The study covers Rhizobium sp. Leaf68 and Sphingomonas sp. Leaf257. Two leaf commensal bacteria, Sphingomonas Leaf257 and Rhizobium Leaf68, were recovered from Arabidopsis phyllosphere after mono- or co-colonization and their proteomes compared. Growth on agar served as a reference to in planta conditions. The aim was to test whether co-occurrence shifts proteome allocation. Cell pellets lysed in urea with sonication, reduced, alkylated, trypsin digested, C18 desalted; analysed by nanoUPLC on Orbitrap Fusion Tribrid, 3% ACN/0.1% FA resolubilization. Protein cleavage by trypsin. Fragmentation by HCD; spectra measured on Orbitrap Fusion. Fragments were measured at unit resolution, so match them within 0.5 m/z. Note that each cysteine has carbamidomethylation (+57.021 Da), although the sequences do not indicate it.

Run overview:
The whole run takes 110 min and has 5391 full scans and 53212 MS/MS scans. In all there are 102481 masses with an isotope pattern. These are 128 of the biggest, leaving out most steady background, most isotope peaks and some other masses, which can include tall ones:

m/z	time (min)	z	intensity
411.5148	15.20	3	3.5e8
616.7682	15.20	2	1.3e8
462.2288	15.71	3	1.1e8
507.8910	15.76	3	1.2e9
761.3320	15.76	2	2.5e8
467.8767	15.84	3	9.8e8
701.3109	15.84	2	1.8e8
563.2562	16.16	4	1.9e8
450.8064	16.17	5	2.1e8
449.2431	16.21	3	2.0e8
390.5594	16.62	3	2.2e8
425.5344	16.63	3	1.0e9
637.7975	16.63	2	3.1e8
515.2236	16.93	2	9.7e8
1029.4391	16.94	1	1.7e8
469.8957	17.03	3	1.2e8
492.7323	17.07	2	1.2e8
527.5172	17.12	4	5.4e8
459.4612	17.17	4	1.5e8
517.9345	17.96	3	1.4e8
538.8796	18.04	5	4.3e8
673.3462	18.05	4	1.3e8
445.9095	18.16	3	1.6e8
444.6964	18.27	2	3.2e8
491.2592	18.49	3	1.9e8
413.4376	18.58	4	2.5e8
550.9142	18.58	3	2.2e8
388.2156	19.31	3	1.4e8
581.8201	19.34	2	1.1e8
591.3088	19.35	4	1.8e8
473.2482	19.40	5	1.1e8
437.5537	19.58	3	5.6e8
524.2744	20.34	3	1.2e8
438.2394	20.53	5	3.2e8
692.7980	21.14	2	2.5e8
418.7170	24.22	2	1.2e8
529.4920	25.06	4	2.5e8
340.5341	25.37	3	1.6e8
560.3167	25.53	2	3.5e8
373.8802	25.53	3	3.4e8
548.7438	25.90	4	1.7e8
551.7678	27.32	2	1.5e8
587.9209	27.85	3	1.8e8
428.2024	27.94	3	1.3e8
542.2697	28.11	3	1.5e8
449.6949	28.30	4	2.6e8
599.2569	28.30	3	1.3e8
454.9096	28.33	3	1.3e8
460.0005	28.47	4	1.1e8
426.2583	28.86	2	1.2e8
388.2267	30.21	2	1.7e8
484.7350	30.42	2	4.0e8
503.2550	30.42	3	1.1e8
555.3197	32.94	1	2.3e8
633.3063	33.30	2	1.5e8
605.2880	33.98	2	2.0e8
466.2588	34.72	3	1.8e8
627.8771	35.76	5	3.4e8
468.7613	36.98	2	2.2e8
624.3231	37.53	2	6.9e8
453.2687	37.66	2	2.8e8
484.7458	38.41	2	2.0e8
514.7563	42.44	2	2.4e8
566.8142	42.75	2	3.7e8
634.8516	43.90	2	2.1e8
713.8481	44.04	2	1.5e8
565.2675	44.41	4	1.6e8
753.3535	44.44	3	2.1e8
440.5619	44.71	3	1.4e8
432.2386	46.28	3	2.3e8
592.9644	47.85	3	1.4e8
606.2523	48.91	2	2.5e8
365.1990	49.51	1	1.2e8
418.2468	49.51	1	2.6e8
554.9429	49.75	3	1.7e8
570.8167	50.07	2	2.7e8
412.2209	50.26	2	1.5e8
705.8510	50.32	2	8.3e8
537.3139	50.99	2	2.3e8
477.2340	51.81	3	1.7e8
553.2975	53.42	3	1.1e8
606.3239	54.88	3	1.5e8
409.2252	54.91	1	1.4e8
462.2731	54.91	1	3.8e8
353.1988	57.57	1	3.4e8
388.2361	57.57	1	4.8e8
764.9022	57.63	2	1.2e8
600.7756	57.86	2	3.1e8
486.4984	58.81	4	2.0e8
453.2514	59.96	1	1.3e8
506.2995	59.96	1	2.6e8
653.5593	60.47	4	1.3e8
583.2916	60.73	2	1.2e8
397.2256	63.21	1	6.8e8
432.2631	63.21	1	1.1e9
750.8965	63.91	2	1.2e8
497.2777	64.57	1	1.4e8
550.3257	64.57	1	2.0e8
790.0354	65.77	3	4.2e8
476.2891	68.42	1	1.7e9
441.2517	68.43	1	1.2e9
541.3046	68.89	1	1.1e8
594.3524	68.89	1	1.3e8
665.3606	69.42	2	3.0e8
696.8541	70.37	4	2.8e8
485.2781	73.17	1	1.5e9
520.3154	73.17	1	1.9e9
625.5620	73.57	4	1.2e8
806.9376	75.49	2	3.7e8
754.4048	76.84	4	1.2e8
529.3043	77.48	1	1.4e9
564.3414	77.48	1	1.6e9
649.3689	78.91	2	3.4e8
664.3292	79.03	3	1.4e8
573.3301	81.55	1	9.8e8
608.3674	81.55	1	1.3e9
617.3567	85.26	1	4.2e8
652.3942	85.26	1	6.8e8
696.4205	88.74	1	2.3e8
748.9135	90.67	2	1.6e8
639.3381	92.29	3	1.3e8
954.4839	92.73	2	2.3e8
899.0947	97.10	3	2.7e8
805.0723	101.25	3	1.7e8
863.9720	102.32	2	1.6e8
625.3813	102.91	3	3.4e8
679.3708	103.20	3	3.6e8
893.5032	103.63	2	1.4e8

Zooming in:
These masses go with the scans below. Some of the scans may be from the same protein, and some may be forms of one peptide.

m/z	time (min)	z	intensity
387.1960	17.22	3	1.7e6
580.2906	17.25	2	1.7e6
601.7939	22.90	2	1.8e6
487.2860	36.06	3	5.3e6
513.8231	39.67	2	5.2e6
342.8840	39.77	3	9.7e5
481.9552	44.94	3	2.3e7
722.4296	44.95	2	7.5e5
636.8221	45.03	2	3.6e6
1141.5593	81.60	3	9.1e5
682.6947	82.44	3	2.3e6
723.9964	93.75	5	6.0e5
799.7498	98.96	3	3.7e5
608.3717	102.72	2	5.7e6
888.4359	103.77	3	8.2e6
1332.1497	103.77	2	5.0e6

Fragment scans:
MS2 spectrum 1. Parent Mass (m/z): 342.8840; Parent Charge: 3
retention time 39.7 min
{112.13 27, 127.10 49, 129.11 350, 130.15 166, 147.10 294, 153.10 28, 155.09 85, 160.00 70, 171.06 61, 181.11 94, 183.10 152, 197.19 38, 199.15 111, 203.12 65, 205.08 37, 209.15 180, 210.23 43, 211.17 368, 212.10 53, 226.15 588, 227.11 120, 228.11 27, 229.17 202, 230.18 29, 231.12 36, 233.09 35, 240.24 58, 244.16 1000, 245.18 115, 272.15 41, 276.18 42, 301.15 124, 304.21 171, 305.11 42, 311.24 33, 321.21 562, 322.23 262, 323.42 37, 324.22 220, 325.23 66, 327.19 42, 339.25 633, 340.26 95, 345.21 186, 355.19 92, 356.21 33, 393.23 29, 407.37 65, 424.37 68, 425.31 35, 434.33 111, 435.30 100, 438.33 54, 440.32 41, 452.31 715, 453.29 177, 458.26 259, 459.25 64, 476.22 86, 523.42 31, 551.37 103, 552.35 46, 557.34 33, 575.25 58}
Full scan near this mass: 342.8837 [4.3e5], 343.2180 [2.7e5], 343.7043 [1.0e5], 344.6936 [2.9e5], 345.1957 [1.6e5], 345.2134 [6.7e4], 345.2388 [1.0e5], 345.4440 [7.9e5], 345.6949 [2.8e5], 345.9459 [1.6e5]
Annotated peaks: 147.10 (y1 +K); 244.16 (y2 +P); 345.21 (y3 +T); 476.22 (y4 +M); 575.25 (y5 +V); 226.15 (b2 +KP); 339.25 (b3 +L); 452.31 (b4 +I); 551.37 (b5 +V); 276.18 (b5^2); 129.11 (y1-18); 327.19 (y3-18); 458.26 (y4-18); 209.15 (b2-17); 321.21 (b3-18); 434.33 (b4-18); 311.24 (a3); 453.29 (b4 M+1); 552.35 (b5 M+1)
Candidates:
1) KPLIVMTPK (99%)

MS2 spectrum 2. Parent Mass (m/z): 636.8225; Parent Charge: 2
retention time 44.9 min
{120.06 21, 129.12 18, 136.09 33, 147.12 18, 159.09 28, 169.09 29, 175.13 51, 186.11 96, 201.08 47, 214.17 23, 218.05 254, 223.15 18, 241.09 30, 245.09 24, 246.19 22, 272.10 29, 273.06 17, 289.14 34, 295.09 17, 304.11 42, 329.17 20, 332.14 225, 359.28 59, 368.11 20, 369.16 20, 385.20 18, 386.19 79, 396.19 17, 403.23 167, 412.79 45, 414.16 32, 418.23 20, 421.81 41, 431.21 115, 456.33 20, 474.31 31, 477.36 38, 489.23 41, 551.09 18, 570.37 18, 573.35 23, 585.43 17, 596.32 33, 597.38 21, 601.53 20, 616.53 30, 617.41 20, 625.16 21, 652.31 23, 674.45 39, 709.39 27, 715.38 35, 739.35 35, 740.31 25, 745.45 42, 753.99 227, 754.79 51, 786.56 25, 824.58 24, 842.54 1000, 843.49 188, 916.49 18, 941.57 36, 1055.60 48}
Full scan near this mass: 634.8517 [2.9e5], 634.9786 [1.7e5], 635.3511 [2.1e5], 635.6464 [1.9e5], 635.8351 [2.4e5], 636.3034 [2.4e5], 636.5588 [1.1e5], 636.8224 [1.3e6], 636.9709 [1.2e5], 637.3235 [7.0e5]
Annotated peaks: 175.13 (y1 +R); 246.19 (y2 +A); 359.28 (y3 +L); 474.31 (y4 +D); 573.35 (y5 +V); 674.45 (y6 +T); 745.45 (y7 +A); 842.54 (y8 +P); 421.81 (y8^2); 941.57 (y9 +V); 1055.60 (y10 +N); 218.05 (b2 +GC); 332.14 (b3 +N); 431.21 (b4 +V); 824.58 (y8-18); 201.08 (b2-17); 414.16 (b4-17); 304.11 (a3); 403.23 (a4); 843.49 (y8 M+1)
Candidates:
1) GCNVPATVDLAR (99%)

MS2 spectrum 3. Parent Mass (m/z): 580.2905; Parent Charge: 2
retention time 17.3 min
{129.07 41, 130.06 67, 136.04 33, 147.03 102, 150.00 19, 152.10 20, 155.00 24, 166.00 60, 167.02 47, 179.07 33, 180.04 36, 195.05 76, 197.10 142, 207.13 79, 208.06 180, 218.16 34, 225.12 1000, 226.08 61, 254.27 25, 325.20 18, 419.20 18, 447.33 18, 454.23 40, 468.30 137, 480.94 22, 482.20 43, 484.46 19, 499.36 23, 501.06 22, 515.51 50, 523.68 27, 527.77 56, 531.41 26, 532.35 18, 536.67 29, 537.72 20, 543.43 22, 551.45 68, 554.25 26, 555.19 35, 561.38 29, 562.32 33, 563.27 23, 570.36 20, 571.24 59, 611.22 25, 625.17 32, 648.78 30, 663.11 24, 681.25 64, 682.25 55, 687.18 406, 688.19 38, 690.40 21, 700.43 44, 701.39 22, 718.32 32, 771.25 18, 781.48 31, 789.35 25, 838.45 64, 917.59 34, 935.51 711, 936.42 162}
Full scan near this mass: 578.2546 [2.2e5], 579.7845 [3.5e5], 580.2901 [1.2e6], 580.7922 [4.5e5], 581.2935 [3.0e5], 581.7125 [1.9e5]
Annotated peaks: 147.03 (y1 +K); 218.16 (y2 +A); 482.20 (y4 +TY); 611.22 (y5 +E); 781.48 (y7 +VA); 838.45 (y8 +G); 935.51 (y9 +P); 468.30 (y9^2); 225.12 (b2 +SH); 129.07 (y1-18); 130.06 (y1-17); 207.13 (b2-18); 208.06 (b2-17); 197.10 (a2); 136.04 (Y immonium); 936.42 (y9 M+1)
Candidates:
1) SHPGVAETYAK (99%)

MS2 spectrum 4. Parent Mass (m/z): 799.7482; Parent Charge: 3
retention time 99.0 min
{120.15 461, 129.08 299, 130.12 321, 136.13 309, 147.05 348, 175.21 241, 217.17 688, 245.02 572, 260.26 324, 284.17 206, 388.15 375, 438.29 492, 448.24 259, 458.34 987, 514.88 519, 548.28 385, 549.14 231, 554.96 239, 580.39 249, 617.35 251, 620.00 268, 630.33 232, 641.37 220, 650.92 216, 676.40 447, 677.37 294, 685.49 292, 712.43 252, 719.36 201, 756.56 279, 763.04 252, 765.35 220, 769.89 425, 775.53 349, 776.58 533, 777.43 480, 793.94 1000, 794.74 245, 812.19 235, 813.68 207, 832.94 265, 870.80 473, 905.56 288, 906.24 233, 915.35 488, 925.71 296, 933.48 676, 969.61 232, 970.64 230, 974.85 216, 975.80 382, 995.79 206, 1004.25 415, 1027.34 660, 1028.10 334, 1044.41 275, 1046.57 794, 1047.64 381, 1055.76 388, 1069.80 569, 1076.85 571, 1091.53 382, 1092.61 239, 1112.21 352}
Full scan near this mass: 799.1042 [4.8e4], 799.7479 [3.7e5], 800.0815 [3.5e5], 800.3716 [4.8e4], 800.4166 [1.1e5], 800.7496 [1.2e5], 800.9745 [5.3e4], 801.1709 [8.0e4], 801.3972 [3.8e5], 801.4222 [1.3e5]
Annotated peaks: 147.05 (y1 +K); 260.26 (y2 +L); 448.24 (y4 +GM); 719.36 (y6 +RD); 438.29 (y8^2 +VG); 1091.53 (y10 +TD); 620.00 (y11^2 +F); 812.19 (y15^2); 925.71 (y18^2 +AGV); 617.35 (y18^3); 217.17 (b3^2 +RFE); 548.28 (b4 +D); 775.53 (b7 +AGV); 388.15 (b7^2); 933.48 (b9 +AS); 1046.57 (b10 +L); 580.39 (b11^2 +L); 975.80 (b18^2); 650.92 (b18^3); 1004.25 (b19^2 +G); 1069.80 (b20^2 +M); 129.08 (a1 or y1-18); 676.40 (y12^2 or b6); 776.58 (y14^2 or y7); 793.94 (parent-18^3); 120.15 (F immonium); 1092.61 (y10 M+1)
Candidates:
1) RFEDAGVASLLFTDVGRDGMLK (99%)

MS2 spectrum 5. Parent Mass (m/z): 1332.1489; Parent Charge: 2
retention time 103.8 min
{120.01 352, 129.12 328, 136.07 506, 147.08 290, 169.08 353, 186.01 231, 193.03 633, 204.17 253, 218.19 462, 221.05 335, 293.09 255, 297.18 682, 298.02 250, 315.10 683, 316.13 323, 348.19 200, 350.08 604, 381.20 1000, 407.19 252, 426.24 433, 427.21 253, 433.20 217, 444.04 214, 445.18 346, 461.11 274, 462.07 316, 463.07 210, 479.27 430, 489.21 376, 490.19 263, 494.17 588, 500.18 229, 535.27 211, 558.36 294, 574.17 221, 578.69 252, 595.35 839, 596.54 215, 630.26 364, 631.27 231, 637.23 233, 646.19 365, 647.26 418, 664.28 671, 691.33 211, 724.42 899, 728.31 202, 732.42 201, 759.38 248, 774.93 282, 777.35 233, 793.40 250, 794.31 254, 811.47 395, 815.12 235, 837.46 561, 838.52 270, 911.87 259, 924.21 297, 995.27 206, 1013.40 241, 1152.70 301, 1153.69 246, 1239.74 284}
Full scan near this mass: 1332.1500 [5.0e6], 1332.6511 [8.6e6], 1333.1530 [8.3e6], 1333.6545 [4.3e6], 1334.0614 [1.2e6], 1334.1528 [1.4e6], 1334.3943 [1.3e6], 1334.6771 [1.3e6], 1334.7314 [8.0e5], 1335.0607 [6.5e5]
Annotated peaks: 147.08 (y1 +K); 218.19 (y2 +A); 381.20 (y3 +Y); 494.17 (y4 +L); 595.35 (y5 +T); 724.42 (y6 +E); 837.46 (y7 +I); 1152.70 (y10 +PAF); 1239.74 (y11 +S); 221.05 (b2 +GY); 350.08 (b3 +E); 407.19 (b4 +G); 535.27 (b5 +Q); 664.28 (b6 +E); 811.47 (b7 +F); 1013.40 (b9 +SD); 129.12 (y1-18); 646.19 (b6-18); 647.26 (b6-17); 793.40 (b7-18); 794.31 (b7-17); 995.27 (b9-18); 193.03 (a2); 120.01 (F immonium); 136.07 (Y immonium); 596.54 (y5 M+1); 838.52 (y7 M+1); 1153.69 (y10 M+1)
Candidates:
1) GYEGQEFSDIAAGVSPAFIETLYAK (99%)

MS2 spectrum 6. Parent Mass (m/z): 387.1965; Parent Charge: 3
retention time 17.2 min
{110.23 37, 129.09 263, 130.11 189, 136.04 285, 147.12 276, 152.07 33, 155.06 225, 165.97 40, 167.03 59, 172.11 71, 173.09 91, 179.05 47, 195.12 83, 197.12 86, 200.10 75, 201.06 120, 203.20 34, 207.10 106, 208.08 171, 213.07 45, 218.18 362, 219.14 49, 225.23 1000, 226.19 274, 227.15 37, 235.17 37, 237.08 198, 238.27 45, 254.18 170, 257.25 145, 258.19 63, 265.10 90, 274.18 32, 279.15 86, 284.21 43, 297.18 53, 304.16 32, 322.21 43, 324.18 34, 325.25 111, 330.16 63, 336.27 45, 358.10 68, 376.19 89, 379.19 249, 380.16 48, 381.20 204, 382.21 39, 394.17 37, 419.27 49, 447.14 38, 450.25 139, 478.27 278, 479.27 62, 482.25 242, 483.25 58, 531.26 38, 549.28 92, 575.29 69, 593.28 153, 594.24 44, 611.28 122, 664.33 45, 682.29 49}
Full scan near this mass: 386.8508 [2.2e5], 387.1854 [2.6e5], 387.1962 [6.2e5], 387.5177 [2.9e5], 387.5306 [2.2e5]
The same neutral mass as scan 3, in a different charge state and at about the same time. The peaks in common include scan 3's b2, y1, y2, y4 and y5.
Annotated peaks: 147.12 (y1 +K); 218.18 (y2 +A); 381.20 (y3 +Y); 482.25 (y4 +T); 611.28 (y5 +E); 682.29 (y6 +A); 225.23 (b2 +SH); 322.21 (b3 +P); 379.19 (b4 +G); 478.27 (b5 +V); 549.28 (b6 +A); 129.09 (y1-18); 200.10 (y2-18); 593.28 (y5-18); 207.10 (b2-18); 304.16 (b3-18); 531.26 (b6-18); 197.12 (a2); 136.04 (Y immonium); 380.16 (b4 M+1); 479.27 (b5 M+1); 483.25 (y4 M+1)
Candidates:
1) SHPGVAETYAK (99%)

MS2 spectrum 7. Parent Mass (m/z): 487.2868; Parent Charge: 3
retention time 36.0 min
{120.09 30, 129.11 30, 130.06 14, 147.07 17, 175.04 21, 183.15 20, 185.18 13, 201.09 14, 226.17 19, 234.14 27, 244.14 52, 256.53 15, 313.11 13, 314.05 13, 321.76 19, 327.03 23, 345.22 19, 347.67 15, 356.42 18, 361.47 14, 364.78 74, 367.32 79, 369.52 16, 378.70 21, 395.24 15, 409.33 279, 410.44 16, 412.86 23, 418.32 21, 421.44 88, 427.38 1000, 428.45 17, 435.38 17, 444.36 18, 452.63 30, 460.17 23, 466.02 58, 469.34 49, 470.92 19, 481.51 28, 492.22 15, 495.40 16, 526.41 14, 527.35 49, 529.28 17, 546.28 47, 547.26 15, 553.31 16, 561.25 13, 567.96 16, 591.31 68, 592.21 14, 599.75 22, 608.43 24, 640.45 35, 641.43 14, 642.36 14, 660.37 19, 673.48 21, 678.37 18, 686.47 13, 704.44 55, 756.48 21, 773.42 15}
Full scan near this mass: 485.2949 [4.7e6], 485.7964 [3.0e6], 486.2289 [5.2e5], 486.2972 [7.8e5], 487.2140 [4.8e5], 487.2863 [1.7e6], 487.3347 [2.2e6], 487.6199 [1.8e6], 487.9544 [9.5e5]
Annotated peaks: 591.31 (y5); 704.44 (y6 +I); 409.33 (y7^2 +L); 673.48 (y11^2); 418.32 (b3 +NFR); 546.28 (b4 +K); 756.48 (b6 +PL); 378.70 (b6^2); 129.11 (y1-18); 234.14 (a2); 120.09 (F immonium); 547.26 (b4 M+1); 592.21 (y5 M+1)
Candidates:
1) NFRKPLIVM(ox)TPK (99%)

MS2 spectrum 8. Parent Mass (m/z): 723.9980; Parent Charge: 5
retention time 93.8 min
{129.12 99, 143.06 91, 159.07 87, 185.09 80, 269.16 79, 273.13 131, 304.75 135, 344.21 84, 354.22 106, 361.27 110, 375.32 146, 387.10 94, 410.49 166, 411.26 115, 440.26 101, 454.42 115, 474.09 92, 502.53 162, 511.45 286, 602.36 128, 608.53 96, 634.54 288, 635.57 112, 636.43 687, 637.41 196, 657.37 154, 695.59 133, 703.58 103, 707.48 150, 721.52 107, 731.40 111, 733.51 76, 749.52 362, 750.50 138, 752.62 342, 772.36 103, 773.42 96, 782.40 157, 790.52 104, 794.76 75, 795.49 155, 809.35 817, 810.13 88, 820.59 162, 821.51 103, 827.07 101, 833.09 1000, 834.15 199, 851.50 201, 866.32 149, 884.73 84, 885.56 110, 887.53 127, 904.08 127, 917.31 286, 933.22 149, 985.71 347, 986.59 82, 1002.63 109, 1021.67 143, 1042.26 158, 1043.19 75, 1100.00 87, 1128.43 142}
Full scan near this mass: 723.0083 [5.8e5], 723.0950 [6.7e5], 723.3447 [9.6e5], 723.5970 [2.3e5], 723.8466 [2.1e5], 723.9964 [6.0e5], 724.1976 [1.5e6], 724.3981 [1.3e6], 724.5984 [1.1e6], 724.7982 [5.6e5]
Annotated peaks: 602.36 (y6); 731.40 (y7 +E); 887.53 (y9 +GV); 1002.63 (y10 +D); 634.54 (y12^2 +HQ); 794.76 (y15^2 +ALH); 851.50 (y16^2 +L); 985.71 (y18^2 +HM); 1042.26 (y19^2 +I); 1100.00 (y20^2 +D); 733.51 (y20^3); 1128.43 (y21^2 +G); 752.62 (y21^3); 809.35 (y23^3 +GI); 833.09 (y24^3 +A); 904.08 (y27^3 +GGV); 440.26 (b4); 269.16 (b5^2 +P); 636.43 (b6 +V); 749.52 (b7 +I); 375.32 (b7^2); 820.59 (b8 +A); 454.42 (b9^2 +S); 1021.67 (b11 +GG); 511.45 (b11^2); 143.06 (a2); 637.41 (b6 M+1); 750.50 (b7 M+1); 821.51 (b8 M+1)
Candidates:
1) AVRIPVIASGGVAGIGDIHMLALHHQDGVEGVITGR (99%)

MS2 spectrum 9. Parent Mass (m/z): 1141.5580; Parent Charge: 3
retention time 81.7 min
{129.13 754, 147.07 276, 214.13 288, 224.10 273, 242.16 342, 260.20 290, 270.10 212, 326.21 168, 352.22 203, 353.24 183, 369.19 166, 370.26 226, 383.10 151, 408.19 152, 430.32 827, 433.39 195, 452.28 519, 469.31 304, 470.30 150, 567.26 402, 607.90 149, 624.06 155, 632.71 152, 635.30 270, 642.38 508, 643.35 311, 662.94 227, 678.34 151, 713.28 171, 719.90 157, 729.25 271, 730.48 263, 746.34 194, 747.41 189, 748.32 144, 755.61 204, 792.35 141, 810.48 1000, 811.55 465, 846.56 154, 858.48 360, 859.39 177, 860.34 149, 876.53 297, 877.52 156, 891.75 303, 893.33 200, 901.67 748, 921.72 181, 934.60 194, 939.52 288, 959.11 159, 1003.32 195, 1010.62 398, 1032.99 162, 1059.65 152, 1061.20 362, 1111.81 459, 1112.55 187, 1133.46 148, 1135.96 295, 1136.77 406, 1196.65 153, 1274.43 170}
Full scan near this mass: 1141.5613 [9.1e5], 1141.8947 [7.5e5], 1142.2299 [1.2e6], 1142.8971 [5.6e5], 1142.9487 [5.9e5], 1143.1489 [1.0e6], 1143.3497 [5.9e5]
Annotated peaks: -
Candidates: no peptide assigned

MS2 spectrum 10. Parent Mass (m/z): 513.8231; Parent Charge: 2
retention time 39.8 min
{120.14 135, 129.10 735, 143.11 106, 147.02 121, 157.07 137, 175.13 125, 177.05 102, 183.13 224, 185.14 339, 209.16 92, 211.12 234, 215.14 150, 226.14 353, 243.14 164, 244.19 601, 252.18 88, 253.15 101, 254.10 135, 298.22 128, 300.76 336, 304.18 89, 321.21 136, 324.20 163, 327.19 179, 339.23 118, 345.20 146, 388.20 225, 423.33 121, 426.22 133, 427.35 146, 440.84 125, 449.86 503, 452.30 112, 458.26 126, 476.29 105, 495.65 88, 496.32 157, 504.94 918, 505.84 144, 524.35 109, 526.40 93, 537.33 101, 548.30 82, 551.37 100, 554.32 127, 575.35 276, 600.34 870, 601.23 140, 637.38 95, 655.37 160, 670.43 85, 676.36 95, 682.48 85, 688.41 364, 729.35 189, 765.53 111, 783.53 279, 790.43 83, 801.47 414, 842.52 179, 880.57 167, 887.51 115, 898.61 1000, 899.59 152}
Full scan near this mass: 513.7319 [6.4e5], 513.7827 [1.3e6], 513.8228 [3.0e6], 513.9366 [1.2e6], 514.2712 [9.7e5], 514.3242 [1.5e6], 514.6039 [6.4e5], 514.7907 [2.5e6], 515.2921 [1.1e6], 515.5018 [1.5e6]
The same neutral mass as scan 1, in a different charge state and at about the same time. Recurring here: scan 1's b3, b4, b5, y1, y2, y3, y4 and y5.
Annotated peaks: 147.02 (y1 +K); 244.19 (y2 +P); 345.20 (y3 +T); 476.29 (y4 +M); 575.35 (y5 +V); 688.41 (y6 +I); 801.47 (y7 +L); 898.61 (y8 +P); 449.86 (y8^2); 226.14 (b2 +KP); 339.23 (b3 +L); 452.30 (b4 +I); 551.37 (b5 +V); 682.48 (b6 +M); 783.53 (b7 +T); 880.57 (b8 +P); 129.10 (y1-18); 327.19 (y3-18); 458.26 (y4-18); 670.43 (y6-18); 209.16 (b2-17); 321.21 (b3-18); 765.53 (b7-18); 504.94 (parent-18^2); 899.59 (y8 M+1)
Candidates:
1) KPLIVMTPK (99%)

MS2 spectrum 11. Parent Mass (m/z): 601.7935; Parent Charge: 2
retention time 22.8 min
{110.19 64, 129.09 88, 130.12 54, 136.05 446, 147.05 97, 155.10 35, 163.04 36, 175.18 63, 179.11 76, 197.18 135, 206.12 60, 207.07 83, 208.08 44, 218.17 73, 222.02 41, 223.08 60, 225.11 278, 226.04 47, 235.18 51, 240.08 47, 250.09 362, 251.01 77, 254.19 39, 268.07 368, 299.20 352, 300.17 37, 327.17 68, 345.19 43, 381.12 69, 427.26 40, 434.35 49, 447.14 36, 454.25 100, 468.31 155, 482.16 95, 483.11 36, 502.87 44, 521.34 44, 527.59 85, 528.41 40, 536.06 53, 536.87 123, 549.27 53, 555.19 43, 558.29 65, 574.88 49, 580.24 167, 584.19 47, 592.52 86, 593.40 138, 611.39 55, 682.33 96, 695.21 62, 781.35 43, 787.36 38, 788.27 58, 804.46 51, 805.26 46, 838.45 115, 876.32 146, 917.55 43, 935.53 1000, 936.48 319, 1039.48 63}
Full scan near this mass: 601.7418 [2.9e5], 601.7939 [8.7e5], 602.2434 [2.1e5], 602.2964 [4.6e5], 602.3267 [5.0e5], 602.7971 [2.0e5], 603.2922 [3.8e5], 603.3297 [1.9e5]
Relative to scan 6, the neutral mass is about 43.00 Da heavier. Shared peaks include scan 6's y1, y2, y3, y4, y5 and y6. Moved by the same mass: scan 6's b2 to 268.07, b5 to 521.34.
Annotated peaks: 147.05 (y1 +K); 218.17 (y2 +A); 381.12 (y3 +Y); 482.16 (y4 +T); 611.39 (y5 +E); 682.33 (y6 +A); 781.35 (y7 +V); 838.45 (y8 +G); 935.53 (y9 +P); 468.31 (y9^2); 536.87 (y10^2 +H); 268.07 (b2 +(carb)-SH); 521.34 (b5 +PGV); 129.09 (y1-18); 917.55 (y9-18); 250.09 (b2-18); 804.46 (b8-18); 240.08 (a2); 110.19 (H immonium); 136.05 (Y immonium); 483.11 (y4 M+1); 936.48 (y9 M+1)
Candidates:
1) (carb)-SHPGVAETYAK (85%)

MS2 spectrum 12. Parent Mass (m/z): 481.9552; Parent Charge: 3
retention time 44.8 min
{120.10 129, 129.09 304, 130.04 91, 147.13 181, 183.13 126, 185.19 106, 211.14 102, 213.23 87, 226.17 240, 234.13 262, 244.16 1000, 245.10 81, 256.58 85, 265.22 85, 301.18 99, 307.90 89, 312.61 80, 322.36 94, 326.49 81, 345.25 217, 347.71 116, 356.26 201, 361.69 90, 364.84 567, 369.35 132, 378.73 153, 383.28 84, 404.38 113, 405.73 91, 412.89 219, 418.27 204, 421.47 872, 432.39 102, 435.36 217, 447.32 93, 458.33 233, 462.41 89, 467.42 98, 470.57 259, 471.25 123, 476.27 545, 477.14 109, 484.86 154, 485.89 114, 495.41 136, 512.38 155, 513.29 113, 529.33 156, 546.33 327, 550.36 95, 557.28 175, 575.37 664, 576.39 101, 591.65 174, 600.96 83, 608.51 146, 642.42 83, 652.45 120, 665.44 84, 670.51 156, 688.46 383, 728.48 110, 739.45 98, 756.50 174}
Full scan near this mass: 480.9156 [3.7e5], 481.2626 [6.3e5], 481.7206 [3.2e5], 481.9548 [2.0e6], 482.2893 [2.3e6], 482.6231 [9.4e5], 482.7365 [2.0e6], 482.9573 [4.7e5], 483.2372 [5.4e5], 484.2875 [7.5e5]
Relative to scan 7, the neutral mass is about 15.99 Da lighter. Recurring here: that scan's b3, b4, b6 and b6^2. Shifted by that mass, divided by the ion's charge: scan 7's y5 to 575.37, y6 to 688.46, y11^2 to 665.44.
Annotated peaks: 147.13 (y1 +K); 244.16 (y2 +P); 345.25 (y3 +T); 476.27 (y4 +M); 575.37 (y5 +V); 688.46 (y6 +I); 665.44 (y11^2); 418.27 (b3 +NFR); 546.33 (b4 +K); 322.36 (b5^2 +P); 756.50 (b6 +L); 378.73 (b6^2); 435.36 (b7^2 +I); 484.86 (b8^2 +V); 550.36 (b9^2 +M); 600.96 (b10^2 +T); 129.09 (y1-18); 226.17 (y2-18); 529.33 (b4-17); 234.13 (a2); 120.10 (F immonium); 477.14 (y4 M+1); 576.39 (y5 M+1)
Candidates:
1) NFRKPLIVMTPK (99%)

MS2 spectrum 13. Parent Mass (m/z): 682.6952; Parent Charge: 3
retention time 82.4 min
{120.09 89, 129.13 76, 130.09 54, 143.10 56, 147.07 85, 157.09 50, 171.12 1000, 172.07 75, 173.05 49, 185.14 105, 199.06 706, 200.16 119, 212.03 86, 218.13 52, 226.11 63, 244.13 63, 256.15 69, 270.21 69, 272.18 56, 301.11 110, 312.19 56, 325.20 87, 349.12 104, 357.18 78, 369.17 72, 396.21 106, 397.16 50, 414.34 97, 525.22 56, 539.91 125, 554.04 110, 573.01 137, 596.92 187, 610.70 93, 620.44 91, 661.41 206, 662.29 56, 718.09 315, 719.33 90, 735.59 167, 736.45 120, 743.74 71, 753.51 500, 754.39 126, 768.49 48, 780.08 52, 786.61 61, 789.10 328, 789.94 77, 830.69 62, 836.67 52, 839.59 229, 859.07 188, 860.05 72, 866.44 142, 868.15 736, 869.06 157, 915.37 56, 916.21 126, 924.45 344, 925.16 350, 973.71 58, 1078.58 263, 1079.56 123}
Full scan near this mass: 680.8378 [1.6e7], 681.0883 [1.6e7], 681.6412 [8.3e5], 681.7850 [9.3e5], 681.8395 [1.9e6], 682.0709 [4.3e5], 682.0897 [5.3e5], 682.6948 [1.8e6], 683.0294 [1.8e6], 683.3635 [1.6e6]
Annotated peaks: 147.07 (y1 +K); 218.13 (y2 +A); 349.12 (y3 +M); 620.44 (y5 +RD); 866.44 (y7 +FV); 1078.58 (y9 +PD); 539.91 (y9^2); 596.92 (y10^2 +N); 661.41 (y11^2 +E); 718.09 (y12^2 +L); 753.51 (y13^2 +A); 789.10 (y14^2 +A); 839.59 (y15^2 +T); 868.15 (y16^2 +G); 924.45 (y17^2 +I); 199.06 (b2 +VV); 312.19 (b3 +I); 369.17 (b4 +G); 185.14 (b4^2); 129.13 (y1-18); 859.07 (y16-18^2); 171.12 (a2); 120.09 (F immonium); 1079.56 (y9 M+1)
Candidates:
1) VVIGTAALENPDFVRDMAK (99%)

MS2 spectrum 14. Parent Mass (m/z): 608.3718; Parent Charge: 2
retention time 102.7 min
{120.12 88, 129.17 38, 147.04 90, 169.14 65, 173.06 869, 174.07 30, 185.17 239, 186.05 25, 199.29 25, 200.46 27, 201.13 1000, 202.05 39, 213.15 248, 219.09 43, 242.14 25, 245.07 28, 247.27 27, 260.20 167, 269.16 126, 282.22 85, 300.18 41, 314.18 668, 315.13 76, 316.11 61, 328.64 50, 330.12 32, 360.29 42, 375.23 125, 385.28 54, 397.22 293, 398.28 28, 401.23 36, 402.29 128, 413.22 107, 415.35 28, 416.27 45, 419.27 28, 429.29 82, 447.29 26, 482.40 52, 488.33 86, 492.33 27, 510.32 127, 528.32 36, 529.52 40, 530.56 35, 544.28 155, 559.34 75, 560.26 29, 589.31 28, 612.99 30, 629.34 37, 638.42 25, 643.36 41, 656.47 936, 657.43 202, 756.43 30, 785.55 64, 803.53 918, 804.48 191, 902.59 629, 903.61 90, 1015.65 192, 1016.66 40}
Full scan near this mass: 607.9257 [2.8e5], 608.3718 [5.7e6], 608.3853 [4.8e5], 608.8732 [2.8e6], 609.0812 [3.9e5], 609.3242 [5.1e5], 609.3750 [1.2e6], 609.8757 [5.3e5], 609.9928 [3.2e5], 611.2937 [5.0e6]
Annotated peaks: 147.04 (y1 +K); 260.20 (y2 +L); 375.23 (y3 +D); 488.33 (y4 +I); 559.34 (y5 +A); 656.47 (y6 +P); 803.53 (y7 +F); 402.29 (y7^2); 902.59 (y8 +V); 1015.65 (y9 +I); 201.13 (b2 +SL); 314.18 (b3 +I); 413.22 (b4 +V); 657.43 (b6 +FP); 129.17 (y1-18); 242.14 (y2-18); 638.42 (y6-18); 785.55 (y7-18); 173.06 (a2); 385.28 (a4); 120.12 (F immonium); 804.48 (y7 M+1); 903.61 (y8 M+1); 1016.66 (y9 M+1)
Candidates:
1) SLIVFPAIDLK (99%)

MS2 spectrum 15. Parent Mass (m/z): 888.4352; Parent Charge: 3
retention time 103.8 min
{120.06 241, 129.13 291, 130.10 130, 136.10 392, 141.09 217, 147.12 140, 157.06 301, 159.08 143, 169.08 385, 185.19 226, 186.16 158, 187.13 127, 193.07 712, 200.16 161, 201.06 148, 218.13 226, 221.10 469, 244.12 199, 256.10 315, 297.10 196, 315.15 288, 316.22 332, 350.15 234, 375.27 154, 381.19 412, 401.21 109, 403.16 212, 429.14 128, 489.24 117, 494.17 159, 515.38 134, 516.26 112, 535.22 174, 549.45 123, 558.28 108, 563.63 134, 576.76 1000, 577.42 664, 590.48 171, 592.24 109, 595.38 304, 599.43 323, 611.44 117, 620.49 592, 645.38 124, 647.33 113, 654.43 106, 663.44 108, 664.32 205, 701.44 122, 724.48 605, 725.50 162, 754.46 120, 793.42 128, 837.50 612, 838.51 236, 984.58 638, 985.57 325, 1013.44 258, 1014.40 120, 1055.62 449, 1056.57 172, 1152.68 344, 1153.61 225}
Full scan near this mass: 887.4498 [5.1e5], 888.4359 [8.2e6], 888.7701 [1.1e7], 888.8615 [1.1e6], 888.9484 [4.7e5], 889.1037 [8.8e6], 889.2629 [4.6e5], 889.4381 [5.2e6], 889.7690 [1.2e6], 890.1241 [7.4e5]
Same neutral mass as scan 5, in a different charge state and at about the same time. Shared peaks include that scan's b9, y1, y2, y3, y5, y6, y7 and y10.
Annotated peaks: 147.12 (y1 +K); 218.13 (y2 +A); 381.19 (y3 +Y); 595.38 (y5 +TL); 724.48 (y6 +E); 837.50 (y7 +I); 984.58 (y8 +F); 1055.62 (y9 +A); 1152.68 (y10 +P); 576.76 (y10^2); 620.49 (y11^2 +S); 221.10 (b2 +GY); 350.15 (b3 +E); 535.22 (b5 +GQ); 664.32 (b6 +E); 1013.44 (b9 +FSD); 599.43 (b11^2 +IA); 663.44 (b13^2 +AG); 129.13 (y1-18); 200.16 (y2-18); 793.42 (b7-18); 654.43 (b13-18^2); 193.07 (a2); 120.06 (F immonium); 136.10 (Y immonium); 725.50 (y6 M+1); 838.51 (y7 M+1); 985.57 (y8 M+1); 1014.40 (b9 M+1); 1056.57 (y9 M+1); 1153.61 (y10 M+1)
Candidates:
1) GYEGQEFSDIAAGVSPAFIETLYAK (99%)

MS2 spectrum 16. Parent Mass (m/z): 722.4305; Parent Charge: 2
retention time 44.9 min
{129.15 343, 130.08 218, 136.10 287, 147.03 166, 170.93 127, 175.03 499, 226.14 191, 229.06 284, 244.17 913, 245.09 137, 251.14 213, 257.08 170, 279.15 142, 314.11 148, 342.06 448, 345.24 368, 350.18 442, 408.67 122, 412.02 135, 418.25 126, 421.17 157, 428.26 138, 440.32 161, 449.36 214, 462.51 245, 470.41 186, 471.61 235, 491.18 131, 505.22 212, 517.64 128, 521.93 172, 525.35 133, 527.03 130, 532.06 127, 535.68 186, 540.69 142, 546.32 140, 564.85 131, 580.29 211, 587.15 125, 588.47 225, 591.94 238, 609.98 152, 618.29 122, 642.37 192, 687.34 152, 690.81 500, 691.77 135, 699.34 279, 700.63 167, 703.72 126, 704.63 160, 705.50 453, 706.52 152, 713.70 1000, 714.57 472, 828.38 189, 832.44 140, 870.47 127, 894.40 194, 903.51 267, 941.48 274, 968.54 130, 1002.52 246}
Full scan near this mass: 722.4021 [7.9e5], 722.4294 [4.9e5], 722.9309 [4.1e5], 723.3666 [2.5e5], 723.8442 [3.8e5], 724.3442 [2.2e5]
The same neutral mass as scan 12, at another charge and at about the same time. Recurring here: that scan's b3, b4, y1, y2 and y3.
Annotated peaks: 147.03 (y1 +K); 244.17 (y2 +P); 345.24 (y3 +T); 418.25 (b3 +NFR); 546.32 (b4 +K); 968.54 (b8); 129.15 (y1-18); 226.14 (y2-18); 713.70 (parent-18^2)
Candidates:
1) NFRKPLIVMTPK (98%)

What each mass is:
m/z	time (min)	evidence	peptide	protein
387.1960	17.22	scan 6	SHPGVAETYAK	a variant or close relative of 2-oxoglutarate dehydrogenase E1 component (A0ABU5LM14)
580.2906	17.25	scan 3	SHPGVAETYAK	a variant or close relative of 2-oxoglutarate dehydrogenase E1 component (A0ABU5LM14)
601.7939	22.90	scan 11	(carb)-SHPGVAETYAK	a variant or close relative of 2-oxoglutarate dehydrogenase E1 component (A0ABU5LM14)
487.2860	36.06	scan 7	NFRKPLIVM(ox)TPK	a variant or close relative of 2-oxoglutarate dehydrogenase E1 component (A0ABU5LM14)
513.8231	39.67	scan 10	KPLIVMTPK	a variant or close relative of 2-oxoglutarate dehydrogenase E1 component (A0ABU5LM14)
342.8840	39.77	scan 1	KPLIVMTPK	a variant or close relative of 2-oxoglutarate dehydrogenase E1 component (A0ABU5LM14)
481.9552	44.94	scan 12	NFRKPLIVMTPK	a variant or close relative of 2-oxoglutarate dehydrogenase E1 component (A0ABU5LM14)
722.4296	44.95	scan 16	NFRKPLIVMTPK	a variant or close relative of 2-oxoglutarate dehydrogenase E1 component (A0ABU5LM14)
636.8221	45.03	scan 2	GCNVPATVDLAR	hisA
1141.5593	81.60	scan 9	unknown	-
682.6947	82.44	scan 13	VVIGTAALENPDFVRDMAK	hisA
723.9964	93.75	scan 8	AVRIPVIASGGVAGIGDIHMLALHHQDGVEGVITGR	hisA
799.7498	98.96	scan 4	RFEDAGVASLLFTDVGRDGMLK	hisA
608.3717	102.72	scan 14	SLIVFPAIDLK	hisA
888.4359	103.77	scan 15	GYEGQEFSDIAAGVSPAFIETLYAK	2-oxoglutarate dehydrogenase E1 component (A0ABU5LM14)
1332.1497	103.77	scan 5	GYEGQEFSDIAAGVSPAFIETLYAK	2-oxoglutarate dehydrogenase E1 component (A0ABU5LM14)

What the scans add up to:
- Scans 1, 3, 5, 6, 7, 10, 11, 12, 15 and 16: 4 peptides of 2-oxoglutarate dehydrogenase E1 component (N4G62_02840, A0ABU5LM14, Sphingomonas sanguinis) or of its close relatives.
- Scans 2, 4, 8, 13 and 14: 5 peptides of 1-(5-phosphoribosyl)-5-[(5-phosphoribosylamino)methylideneamino] imidazole-4-carboxamide isomerase (hisA, A0A147IWH3, Sphingomonas sanguinis). These scans cover residues 2-12, 102-120 and 156-225 of its 244 residues.